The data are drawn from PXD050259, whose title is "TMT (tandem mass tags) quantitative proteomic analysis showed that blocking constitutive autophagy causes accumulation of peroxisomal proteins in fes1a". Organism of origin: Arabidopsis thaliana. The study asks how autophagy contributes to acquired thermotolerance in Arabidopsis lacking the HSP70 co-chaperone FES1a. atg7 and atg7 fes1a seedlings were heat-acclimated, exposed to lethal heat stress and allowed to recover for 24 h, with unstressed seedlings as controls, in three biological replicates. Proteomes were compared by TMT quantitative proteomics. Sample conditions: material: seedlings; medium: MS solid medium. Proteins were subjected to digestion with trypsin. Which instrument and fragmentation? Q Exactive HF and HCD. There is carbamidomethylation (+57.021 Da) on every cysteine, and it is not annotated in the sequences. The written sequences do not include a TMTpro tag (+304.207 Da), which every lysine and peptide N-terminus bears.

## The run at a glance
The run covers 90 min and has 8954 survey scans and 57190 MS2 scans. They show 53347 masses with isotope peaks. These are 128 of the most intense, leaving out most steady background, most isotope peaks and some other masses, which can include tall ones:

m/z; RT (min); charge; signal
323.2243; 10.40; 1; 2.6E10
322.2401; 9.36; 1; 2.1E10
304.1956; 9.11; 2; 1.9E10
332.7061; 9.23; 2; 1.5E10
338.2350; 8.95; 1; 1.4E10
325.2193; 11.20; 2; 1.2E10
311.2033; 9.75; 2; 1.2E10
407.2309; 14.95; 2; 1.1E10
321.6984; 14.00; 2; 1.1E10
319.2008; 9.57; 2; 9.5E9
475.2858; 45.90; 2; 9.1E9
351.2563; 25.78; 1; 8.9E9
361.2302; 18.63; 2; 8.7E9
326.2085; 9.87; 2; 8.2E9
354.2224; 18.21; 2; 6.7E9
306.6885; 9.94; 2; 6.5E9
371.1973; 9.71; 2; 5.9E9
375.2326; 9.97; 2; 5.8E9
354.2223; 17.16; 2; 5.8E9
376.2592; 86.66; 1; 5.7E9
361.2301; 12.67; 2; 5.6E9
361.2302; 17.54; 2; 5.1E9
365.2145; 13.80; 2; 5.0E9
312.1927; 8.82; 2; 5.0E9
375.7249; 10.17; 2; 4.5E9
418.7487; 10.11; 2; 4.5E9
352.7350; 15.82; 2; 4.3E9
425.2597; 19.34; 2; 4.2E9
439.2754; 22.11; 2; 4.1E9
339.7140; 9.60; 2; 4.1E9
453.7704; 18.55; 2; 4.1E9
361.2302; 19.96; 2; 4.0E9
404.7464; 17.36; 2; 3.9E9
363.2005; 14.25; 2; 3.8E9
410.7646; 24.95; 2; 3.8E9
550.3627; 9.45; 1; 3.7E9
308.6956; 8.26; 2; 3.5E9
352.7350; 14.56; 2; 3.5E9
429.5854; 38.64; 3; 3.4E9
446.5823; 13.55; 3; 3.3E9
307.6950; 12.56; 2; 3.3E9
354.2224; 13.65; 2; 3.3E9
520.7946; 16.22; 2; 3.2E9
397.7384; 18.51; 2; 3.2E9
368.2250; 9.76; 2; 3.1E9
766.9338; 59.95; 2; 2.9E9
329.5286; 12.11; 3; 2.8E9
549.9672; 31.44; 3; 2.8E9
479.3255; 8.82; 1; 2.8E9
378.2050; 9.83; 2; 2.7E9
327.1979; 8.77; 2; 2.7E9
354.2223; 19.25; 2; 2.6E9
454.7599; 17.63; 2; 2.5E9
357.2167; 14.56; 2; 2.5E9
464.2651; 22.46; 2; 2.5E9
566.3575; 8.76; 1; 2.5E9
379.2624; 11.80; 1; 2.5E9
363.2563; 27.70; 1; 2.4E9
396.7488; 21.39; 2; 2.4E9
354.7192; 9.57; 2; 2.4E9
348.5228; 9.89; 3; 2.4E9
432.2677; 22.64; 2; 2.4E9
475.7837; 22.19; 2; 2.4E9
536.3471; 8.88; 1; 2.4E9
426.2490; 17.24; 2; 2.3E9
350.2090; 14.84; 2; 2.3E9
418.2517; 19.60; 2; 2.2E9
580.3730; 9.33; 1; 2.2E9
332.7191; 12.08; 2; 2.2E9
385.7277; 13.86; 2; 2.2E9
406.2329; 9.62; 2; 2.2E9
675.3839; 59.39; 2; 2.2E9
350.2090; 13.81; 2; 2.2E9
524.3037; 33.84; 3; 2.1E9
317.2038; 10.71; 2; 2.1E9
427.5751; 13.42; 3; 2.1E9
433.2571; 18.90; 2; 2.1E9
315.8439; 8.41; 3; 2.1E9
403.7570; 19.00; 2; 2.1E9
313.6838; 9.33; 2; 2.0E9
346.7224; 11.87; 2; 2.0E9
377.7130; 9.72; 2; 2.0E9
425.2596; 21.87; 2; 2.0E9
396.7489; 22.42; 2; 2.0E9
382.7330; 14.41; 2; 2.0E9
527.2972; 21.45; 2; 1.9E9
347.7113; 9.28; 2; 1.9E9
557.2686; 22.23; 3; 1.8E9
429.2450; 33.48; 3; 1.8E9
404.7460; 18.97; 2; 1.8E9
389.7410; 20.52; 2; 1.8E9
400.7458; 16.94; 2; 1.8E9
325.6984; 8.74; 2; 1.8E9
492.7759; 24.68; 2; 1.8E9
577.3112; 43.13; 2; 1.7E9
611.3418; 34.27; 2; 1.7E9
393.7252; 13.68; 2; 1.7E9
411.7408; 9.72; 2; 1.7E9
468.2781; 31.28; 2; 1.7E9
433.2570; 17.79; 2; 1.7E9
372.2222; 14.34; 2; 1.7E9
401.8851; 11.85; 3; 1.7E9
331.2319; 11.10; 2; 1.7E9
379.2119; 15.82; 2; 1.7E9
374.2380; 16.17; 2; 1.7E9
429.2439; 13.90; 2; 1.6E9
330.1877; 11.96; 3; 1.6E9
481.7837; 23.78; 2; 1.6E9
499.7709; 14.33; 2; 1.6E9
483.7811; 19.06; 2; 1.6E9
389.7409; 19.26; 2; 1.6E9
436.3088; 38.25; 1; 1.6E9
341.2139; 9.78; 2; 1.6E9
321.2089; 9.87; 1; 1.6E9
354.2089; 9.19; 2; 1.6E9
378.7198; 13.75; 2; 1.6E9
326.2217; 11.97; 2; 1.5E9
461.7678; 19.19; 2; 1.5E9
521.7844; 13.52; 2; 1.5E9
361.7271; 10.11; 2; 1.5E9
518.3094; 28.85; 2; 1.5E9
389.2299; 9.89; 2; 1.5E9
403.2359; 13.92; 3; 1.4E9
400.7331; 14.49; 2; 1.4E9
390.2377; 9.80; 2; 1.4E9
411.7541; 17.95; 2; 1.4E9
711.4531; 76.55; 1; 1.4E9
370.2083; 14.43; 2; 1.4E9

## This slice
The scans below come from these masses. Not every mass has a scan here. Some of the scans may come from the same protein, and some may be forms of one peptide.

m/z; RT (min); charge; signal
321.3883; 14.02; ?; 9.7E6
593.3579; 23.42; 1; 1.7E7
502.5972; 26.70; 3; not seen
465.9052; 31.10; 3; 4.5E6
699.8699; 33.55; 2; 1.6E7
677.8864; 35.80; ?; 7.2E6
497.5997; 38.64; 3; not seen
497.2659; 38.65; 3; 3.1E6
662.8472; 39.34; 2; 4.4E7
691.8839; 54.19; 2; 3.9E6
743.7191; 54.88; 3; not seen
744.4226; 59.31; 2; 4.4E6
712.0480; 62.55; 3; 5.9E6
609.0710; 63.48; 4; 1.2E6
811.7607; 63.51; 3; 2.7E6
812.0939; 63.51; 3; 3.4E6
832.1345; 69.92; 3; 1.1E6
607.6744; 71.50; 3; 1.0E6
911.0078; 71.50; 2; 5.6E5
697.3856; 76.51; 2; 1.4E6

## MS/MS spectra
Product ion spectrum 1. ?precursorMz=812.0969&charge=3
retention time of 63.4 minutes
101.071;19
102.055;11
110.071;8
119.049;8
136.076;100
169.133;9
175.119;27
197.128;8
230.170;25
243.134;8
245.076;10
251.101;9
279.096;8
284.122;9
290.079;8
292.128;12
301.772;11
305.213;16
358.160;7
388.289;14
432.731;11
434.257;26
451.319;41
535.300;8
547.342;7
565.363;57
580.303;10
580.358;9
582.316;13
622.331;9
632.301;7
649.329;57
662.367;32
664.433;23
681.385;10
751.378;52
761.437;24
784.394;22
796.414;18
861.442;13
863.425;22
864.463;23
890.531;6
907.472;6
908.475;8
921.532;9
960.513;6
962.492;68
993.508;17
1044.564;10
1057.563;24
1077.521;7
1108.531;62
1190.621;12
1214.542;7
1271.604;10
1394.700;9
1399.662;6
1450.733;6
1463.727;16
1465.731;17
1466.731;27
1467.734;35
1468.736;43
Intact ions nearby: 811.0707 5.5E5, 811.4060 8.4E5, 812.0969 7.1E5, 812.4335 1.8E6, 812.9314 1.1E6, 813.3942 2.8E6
Candidate peptides:
1) ETSELEDYQIEQVNK picked at isotope +1, probability 99%
What each peak is:
101.071	Imm-Q
102.055	Imm-E
136.076	Imm-Y
305.213	intact tag
358.160	LED internal
434.257	b1
451.319	y1
535.300	b2
565.363	y2
622.331	b3
664.433	y3
751.378	b4
864.463	b5
921.532	y5
993.508	b6
1108.531	b7
1271.604	b8
1399.662	b9

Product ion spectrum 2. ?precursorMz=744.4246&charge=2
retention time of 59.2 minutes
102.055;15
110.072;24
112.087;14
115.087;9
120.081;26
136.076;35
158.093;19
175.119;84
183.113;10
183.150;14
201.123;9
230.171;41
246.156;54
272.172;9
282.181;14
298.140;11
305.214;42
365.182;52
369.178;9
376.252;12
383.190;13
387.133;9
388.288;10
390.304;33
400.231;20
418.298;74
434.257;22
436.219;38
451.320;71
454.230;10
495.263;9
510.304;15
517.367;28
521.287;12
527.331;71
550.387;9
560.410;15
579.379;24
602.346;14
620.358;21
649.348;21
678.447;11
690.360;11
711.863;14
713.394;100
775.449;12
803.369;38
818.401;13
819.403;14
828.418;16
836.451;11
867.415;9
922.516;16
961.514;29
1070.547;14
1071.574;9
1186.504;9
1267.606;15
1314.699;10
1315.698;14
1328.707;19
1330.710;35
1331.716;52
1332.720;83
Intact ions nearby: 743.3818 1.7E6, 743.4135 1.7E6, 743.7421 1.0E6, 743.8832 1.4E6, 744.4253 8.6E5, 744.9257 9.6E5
Candidate peptides:
1) LIEDGEPLAAR, probability 99%
What each peak is:
102.055	Imm-E
112.087	Imm-R-NH3
158.093	y1-NH3
175.119	y1
246.156	y2
282.181	PLA internal
305.214	intact tag
390.304	a1
418.298	b1
510.304	y5-NH3
527.331	y5
713.394	y7
775.449	b4
828.418	y8
961.514	b6
1070.547	y10

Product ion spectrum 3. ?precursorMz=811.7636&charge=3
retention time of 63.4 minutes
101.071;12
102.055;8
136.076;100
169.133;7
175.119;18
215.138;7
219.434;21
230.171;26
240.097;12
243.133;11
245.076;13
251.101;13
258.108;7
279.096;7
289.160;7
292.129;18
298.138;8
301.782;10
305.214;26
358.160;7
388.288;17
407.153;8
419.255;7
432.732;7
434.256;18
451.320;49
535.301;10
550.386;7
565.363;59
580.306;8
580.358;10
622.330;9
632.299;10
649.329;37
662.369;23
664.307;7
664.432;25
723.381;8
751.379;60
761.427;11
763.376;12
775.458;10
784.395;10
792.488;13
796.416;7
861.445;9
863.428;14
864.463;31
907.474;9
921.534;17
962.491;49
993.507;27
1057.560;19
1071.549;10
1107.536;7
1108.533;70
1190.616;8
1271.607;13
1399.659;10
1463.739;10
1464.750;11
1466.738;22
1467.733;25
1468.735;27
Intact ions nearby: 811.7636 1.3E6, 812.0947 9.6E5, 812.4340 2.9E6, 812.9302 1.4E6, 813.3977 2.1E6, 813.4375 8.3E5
Candidate peptides:
1) ETSELEDYQIEQVNK, probability 99%
What each peak is:
101.071	Imm-Q
102.055	Imm-E
136.076	Imm-Y
215.138	EL-CO internal
240.097	EQ-H2O internal
243.133	EL internal
245.076	ED internal
251.101	DY-CO internal
258.108	EQ internal
279.096	DY internal
292.129	YQ internal
305.214	intact tag
358.160	LED internal
407.153	DYQ internal
434.256	b1
451.320	y1
535.301	b2
565.363	y2
622.330	b3
664.432	y3
723.381	a4
751.379	b4
775.458	y4-NH3
792.488	y4
864.463	b5
921.534	y5
993.507	b6
1108.533	b7
1271.607	b8
1399.659	b9

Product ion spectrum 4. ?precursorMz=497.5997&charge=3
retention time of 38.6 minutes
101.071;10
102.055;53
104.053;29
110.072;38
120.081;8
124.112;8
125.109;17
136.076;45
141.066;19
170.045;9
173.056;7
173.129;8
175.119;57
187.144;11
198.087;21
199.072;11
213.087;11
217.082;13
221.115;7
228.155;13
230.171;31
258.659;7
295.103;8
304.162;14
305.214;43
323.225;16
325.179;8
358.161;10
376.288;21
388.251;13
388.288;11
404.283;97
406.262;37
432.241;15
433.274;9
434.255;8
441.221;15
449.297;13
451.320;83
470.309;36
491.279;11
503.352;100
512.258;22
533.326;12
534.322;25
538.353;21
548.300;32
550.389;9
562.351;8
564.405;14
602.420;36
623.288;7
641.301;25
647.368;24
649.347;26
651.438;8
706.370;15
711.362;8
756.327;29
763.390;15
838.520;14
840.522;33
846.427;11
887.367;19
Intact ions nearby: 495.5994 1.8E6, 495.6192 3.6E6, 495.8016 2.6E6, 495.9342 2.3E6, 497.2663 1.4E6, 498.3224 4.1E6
Candidate peptides:
1) VVVMDEAHER picked at isotope +2, probability 99%
What each peak is:
102.055	Imm-E
104.053	Imm-M
110.072	Imm-H
175.119	y1
221.115	y3^2+
304.162	y2
305.214	intact tag
376.288	a1
404.283	b1
441.221	y3
503.352	b2
512.258	y4
602.420	b3
623.288	y5-H2O
641.301	y5
756.327	y6
887.367	y7

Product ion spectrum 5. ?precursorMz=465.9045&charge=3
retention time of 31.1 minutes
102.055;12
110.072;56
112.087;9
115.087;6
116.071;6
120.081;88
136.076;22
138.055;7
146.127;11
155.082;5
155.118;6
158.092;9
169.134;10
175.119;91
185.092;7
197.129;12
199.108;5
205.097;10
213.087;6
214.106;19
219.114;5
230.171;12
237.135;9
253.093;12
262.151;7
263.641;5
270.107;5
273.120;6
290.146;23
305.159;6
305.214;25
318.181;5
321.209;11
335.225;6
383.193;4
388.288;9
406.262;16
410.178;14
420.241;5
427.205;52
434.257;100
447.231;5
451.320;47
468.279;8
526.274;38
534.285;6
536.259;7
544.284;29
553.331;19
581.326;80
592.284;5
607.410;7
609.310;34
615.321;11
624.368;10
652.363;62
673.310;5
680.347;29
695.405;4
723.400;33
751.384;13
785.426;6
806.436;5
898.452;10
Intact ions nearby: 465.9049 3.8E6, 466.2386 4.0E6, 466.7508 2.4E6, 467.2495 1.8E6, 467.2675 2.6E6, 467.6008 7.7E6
Candidate peptides:
1) EFAAM(+15.99)VHDR, probability 99%
What each peak is:
102.055	Imm-E
110.072	Imm-H
112.087	Imm-R-NH3
120.081	Imm-F
158.092	y1-NH3
175.119	y1
214.106	y3^2+
219.114	FA internal
237.135	VH internal
253.093	HD internal
263.641	y4^2+
273.120	y2-NH3
290.146	y2
305.214	intact tag
406.262	a1
410.178	y3-NH3
427.205	y3
434.257	b1
526.274	y4
553.331	a2
581.326	b2
609.310	y5-CH4SO
624.368	a3
652.363	b3
673.310	y5
680.347	y6-CH4SO
695.405	a4
723.400	b4
751.384	y7-CH4SO
806.436	b5-CH4SO
898.452	y8-CH4SO

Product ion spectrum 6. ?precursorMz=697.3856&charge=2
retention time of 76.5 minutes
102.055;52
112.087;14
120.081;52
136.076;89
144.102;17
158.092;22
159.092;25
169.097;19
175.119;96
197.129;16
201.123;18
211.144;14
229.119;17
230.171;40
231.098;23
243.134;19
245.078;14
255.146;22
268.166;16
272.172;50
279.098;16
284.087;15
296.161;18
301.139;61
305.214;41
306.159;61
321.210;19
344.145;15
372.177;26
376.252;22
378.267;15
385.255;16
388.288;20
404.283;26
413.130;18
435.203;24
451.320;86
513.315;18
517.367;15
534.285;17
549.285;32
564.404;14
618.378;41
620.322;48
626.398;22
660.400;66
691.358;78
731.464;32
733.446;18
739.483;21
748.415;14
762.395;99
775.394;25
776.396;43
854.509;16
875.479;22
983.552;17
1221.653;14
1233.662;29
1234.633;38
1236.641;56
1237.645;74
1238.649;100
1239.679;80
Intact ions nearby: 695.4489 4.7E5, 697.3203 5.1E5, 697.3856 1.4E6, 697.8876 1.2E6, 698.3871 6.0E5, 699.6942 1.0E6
Candidate peptides:
1) ALELVEEMR, probability 99%
What each peak is:
102.055	Imm-E
112.087	Imm-R-NH3
158.092	y1-NH3
175.119	y1
305.214	intact tag
306.159	y2
376.252	b1
435.203	y3
618.378	b3
731.464	b4
776.396	y6
Apparently also in the isolation window: EDAAAITEEDLLQIPR (3+), giving y2 272.172, y3 385.255, y4 513.315, b2 549.285, b3 620.322, y5 626.398, b4 691.358, y6 739.483, b5 762.395, y7 854.509, b6 875.479, y8 983.552

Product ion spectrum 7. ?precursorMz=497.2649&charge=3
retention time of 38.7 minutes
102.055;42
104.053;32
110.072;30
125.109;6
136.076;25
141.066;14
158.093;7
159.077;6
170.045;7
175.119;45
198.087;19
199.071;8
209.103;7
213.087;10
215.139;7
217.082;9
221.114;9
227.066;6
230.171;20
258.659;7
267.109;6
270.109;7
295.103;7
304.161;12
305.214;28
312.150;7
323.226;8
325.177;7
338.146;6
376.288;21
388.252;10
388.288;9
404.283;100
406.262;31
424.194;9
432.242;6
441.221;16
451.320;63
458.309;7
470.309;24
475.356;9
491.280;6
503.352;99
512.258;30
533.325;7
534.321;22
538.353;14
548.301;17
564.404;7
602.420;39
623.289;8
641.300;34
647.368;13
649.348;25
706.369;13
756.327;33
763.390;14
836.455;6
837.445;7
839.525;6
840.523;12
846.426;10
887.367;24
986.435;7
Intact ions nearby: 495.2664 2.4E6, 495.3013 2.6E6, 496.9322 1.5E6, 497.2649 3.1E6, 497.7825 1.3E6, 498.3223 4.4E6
Candidate peptides:
1) VVVMDEAHER picked at isotope +1, probability 99%
What each peak is:
102.055	Imm-E
104.053	Imm-M
110.072	Imm-H
158.093	y1-NH3
175.119	y1
209.103	AH internal
221.114	y3^2+
267.109	HE internal
304.161	y2
305.214	intact tag
312.150	y5-H2O^2+
338.146	EAH internal
376.288	a1
404.283	b1
424.194	y3-NH3
441.221	y3
475.356	a2
503.352	b2
512.258	y4
602.420	b3
623.289	y5-H2O
641.300	y5
756.327	y6
887.367	y7
986.435	y8

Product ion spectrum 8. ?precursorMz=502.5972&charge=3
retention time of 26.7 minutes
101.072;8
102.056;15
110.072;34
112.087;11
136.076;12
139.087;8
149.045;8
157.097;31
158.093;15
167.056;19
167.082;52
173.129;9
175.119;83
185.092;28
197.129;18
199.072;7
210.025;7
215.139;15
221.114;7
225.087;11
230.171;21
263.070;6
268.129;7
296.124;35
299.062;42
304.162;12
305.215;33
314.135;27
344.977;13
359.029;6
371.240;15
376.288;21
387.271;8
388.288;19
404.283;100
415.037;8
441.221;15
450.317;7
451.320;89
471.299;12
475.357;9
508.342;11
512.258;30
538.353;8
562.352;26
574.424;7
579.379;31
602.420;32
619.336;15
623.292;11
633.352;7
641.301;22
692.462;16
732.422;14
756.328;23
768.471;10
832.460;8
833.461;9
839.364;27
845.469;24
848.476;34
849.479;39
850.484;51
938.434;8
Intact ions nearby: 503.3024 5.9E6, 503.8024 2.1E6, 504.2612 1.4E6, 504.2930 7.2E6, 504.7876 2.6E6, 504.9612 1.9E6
Candidate peptides:
1) VVVM(+15.99)DEAHER picked at isotope +1, probability 99%
What each peak is:
102.056	Imm-E
110.072	Imm-H
112.087	Imm-R-NH3
158.093	y1-NH3
175.119	y1
221.114	y3^2+
304.162	y2
305.215	intact tag
376.288	a1
404.283	b1
441.221	y3
475.357	a2
512.258	y4
574.424	a3
602.420	b3
623.292	y5-H2O
641.301	y5
756.328	y6
839.364	y7-CH4SO
938.434	y8-CH4SO

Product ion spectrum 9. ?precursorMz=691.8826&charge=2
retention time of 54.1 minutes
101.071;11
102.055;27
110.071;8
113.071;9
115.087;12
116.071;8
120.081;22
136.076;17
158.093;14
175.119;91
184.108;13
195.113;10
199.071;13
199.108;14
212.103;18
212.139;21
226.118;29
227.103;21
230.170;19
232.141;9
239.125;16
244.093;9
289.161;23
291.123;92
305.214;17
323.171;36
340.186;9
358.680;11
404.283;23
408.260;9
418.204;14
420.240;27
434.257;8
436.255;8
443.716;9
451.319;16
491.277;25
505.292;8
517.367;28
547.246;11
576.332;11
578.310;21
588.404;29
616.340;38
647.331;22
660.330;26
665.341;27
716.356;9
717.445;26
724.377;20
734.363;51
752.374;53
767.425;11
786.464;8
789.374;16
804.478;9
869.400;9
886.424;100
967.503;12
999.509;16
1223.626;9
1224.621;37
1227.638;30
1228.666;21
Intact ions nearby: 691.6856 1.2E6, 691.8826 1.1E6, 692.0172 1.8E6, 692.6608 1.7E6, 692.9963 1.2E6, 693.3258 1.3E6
Candidate peptides:
1) YALDAEIQR, probability 90%
What each peak is:
101.071	Imm-Q
102.055	Imm-E
136.076	Imm-Y
158.093	y1-NH3
175.119	y1
305.214	intact tag
616.340	y5
767.425	b4
967.503	b6

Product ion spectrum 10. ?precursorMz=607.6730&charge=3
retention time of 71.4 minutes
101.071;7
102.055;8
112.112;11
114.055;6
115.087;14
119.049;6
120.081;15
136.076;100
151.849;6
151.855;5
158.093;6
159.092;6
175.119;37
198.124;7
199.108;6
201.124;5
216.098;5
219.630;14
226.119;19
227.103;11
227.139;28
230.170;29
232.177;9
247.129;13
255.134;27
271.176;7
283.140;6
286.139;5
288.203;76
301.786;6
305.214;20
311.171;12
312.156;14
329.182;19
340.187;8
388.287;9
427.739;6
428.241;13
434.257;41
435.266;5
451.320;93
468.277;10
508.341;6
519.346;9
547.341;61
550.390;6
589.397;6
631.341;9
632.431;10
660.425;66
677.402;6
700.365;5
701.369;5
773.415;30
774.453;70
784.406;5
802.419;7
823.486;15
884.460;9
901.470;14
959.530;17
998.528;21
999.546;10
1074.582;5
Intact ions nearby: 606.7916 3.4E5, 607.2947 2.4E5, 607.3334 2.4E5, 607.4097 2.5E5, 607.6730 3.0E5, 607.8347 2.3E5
Candidate peptides:
1) EIIYPQGAEIDIR, probability 99%
What each peak is:
101.071	Imm-Q
102.055	Imm-E
136.076	Imm-Y
158.093	y1-NH3
175.119	y1
198.124	PQ-CO internal
226.119	PQ internal
271.176	y2-NH3
283.140	PQG internal
288.203	y2
305.214	intact tag
434.257	b1
519.346	a2
547.341	b2
632.431	a3
660.425	b3
773.415	y7
823.486	b4
901.470	y8
998.528	y9

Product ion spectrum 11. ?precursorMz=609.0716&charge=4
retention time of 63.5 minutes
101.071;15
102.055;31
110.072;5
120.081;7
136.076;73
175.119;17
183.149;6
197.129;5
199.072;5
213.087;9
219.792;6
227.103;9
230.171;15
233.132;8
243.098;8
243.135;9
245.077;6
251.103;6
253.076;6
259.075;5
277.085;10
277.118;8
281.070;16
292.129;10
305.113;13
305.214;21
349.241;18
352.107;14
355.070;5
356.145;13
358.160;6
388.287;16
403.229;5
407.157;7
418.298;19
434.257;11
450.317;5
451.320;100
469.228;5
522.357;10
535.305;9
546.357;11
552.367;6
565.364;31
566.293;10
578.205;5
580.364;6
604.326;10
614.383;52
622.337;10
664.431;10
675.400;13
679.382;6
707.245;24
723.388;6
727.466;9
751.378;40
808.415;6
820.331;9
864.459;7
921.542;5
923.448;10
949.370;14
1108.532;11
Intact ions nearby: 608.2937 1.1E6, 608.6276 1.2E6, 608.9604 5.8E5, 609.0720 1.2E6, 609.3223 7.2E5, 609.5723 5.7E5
Same neutral mass as scan 3, in a different charge state and at about the same time. Shared peaks include that scan's b2, b3, b4, b5, b7, y1, y2 and y3.
Candidate peptides:
1) ETSELEDYQIEQVNK, probability 99%
What each peak is:
101.071	Imm-Q
102.055	Imm-E
136.076	Imm-Y
305.214	intact tag
358.160	LED internal
407.157	DYQ internal
434.257	b1
451.320	y1
535.305	b2
565.364	y2
604.326	b3-H2O
622.337	b3
664.431	y3
723.388	a4
751.378	b4
864.459	b5
1108.532	b7
Apparently also in the isolation window: LQETQDELYLDR (3+), giving y1 175.119, y3 403.229, b2 546.357, y4 566.293, b3 675.400, y5 679.382, y6 808.415, y7 923.448

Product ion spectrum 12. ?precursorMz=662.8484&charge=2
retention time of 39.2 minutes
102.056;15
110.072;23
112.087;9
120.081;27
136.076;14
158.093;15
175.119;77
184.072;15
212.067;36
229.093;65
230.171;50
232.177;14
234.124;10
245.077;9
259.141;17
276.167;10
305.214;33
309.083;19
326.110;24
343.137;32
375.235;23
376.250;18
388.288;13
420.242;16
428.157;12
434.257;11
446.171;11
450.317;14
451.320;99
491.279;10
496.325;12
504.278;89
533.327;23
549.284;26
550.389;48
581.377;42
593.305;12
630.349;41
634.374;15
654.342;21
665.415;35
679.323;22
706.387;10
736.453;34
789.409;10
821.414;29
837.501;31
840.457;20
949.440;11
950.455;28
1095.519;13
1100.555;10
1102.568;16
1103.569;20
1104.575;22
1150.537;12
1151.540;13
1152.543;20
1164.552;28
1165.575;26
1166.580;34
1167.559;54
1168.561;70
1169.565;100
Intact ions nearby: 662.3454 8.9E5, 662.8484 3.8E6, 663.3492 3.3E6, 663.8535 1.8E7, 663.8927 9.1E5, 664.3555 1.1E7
Candidate peptides:
1) ACGLDEVTR, probability 99%
What each peak is:
102.056	Imm-E
112.087	Imm-R-NH3
158.093	y1-NH3
175.119	y1
259.141	y2-NH3
276.167	y2
305.214	intact tag
375.235	y3
376.250	b1
446.171	CGLD internal
504.278	y4
593.305	b3
706.387	b4
789.409	y7
821.414	b5
949.440	y8
950.455	b6

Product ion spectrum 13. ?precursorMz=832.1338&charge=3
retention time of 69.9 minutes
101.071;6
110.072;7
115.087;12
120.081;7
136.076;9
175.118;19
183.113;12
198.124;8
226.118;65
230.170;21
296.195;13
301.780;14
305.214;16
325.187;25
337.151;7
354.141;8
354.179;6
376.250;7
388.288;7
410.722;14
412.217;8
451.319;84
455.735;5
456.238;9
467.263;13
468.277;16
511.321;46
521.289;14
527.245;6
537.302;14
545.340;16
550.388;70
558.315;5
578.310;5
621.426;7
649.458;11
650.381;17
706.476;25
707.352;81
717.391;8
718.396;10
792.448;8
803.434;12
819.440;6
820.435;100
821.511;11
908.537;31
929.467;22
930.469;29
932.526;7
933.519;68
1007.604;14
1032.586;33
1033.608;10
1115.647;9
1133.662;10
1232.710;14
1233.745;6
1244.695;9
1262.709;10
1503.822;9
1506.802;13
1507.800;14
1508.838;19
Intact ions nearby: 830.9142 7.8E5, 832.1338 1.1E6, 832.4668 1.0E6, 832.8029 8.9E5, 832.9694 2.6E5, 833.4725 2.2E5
Candidate peptides:
1) SEGEILVTEPQVSDGVVK, probability 99%
What each peak is:
101.071	Imm-Q
198.124	PQ-CO internal
226.118	PQ internal
305.214	intact tag
325.187	PQV internal
412.217	PQVS internal
451.319	y1
521.289	b2
527.245	PQVSD internal
550.388	y2
578.310	b3
649.458	y3
706.476	y4
707.352	b4
820.435	b5
821.511	y5
908.537	y6
933.519	b6
1007.604	y7
1032.586	b7
1232.710	y9

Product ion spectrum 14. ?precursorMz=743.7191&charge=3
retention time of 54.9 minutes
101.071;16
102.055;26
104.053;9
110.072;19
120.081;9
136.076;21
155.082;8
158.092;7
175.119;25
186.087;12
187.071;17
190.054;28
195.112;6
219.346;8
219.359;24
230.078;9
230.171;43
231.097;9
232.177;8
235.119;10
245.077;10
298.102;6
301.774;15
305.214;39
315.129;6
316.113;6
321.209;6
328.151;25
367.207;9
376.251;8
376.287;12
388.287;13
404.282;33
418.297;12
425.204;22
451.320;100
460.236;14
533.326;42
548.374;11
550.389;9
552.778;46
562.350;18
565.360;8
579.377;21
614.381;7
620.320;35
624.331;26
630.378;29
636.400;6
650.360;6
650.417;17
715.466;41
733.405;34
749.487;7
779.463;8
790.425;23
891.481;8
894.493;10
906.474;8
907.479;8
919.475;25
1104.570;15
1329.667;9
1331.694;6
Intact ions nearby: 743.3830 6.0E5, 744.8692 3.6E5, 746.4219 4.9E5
Candidate peptides:
1) AEDLGEQGMVDEAQK picked at isotope +1, probability 99%
What each peak is:
101.071	Imm-Q
102.055	Imm-E
104.053	Imm-M
298.102	DEA-H2O internal
305.214	intact tag
315.129	GEQ internal
316.113	DEA internal
376.251	b1
451.320	y1
562.350	y2-NH3
579.377	y2
620.320	b3
650.417	y3
733.405	b4
779.463	y4
790.425	b5
894.493	y5
919.475	b6

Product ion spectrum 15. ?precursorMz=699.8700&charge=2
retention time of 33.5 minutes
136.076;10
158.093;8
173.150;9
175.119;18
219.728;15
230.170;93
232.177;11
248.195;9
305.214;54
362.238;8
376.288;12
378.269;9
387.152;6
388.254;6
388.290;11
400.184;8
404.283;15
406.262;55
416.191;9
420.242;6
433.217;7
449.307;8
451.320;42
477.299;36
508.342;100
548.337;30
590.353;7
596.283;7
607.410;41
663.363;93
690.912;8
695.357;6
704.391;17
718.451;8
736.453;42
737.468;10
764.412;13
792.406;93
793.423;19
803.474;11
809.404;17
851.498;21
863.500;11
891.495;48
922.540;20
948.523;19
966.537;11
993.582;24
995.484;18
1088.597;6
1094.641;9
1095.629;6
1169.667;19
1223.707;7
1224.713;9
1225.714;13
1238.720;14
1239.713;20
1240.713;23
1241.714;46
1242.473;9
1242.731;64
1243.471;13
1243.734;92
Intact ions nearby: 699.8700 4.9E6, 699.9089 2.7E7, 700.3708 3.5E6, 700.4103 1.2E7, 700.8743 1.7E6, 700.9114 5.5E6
Candidate peptides:
1) VGENVYNSGR, probability 90%
What each peak is:
136.076	Imm-Y
158.093	y1-NH3
175.119	y1
376.288	a1
404.283	b1
416.191	y4-NH3
433.217	y4
590.353	b3
596.283	y5
695.357	y6
704.391	b4
803.474	b5
809.404	y7
948.523	b6-H2O
966.537	b6

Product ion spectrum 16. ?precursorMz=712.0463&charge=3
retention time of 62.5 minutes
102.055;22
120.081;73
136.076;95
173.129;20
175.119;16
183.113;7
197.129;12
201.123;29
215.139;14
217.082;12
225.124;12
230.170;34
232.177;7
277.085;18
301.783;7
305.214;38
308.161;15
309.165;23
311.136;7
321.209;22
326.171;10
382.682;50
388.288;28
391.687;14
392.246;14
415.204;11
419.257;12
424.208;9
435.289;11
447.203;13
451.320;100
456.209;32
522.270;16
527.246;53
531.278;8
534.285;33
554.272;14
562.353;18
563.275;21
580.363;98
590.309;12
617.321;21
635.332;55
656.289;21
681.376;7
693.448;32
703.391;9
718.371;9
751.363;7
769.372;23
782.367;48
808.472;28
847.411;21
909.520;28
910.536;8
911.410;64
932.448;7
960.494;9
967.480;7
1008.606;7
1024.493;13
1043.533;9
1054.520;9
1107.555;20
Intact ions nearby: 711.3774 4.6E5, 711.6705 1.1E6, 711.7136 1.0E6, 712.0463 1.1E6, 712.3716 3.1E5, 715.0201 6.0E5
Candidate peptides: unknown

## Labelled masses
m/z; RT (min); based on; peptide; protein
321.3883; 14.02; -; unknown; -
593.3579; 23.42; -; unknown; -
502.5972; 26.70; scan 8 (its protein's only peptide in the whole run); VVVM(+15.99)DEAHER picked at isotope +1; CUV (rests on one peptide)
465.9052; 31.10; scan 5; EFAAM(+15.99)VHDR; At1g74260
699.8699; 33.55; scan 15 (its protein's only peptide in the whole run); VGENVYNSGR; MEE4 (or a close relative) (rests on one peptide)
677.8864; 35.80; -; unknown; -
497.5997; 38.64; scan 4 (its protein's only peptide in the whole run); VVVMDEAHER picked at isotope +2; CUV (rests on one peptide)
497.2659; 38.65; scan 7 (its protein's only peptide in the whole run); VVVMDEAHER picked at isotope +1; CUV (rests on one peptide)
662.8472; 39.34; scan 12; ACGLDEVTR; At1g74260
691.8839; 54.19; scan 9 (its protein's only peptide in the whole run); YALDAEIQR; F-actin-capping protein subunit alpha (A0A178VIU0) (rests on one peptide)
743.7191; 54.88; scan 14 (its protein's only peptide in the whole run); AEDLGEQGMVDEAQK picked at isotope +1; UNE6 (rests on one peptide)
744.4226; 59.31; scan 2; LIEDGEPLAAR; VAD1
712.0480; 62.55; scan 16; unknown; -
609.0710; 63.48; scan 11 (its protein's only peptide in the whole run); ETSELEDYQIEQVNK; SLP1 (rests on one peptide)
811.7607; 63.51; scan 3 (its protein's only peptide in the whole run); ETSELEDYQIEQVNK; SLP1 (rests on one peptide)
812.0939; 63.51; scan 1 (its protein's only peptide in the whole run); ETSELEDYQIEQVNK picked at isotope +1; SLP1 (rests on one peptide)
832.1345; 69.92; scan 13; SEGEILVTEPQVSDGVVK; VAD1
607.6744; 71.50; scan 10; EIIYPQGAEIDIR; At1g74260
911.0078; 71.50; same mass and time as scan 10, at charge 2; EIIYPQGAEIDIR; At1g74260
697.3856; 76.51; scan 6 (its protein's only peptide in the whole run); ALELVEEMR; UNE6 (rests on one peptide)

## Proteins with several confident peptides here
- Scans 2 and 13: 2 peptides of Protein VASCULAR ASSOCIATED DEATH 1, chloroplastic (VAD1, F4HVW5). These scans cover residues 182-199 and 453-463 of its 598 residues.
- Scans 5, 10 and 12: 3 peptides of Probable phosphoribosylformylglycinamidine synthase, chloroplastic/mitochondrial (At1g74260, Q9M8D3). These scans cover residues 195-203, 225-233 and 612-624 of its 1407 residues.
- Scans 6 and 14: 2 peptides of LUC7 related protein (UNE6, A0A1I9LRM4). These scans cover residues 234-242 and 295-309 of its 480 residues.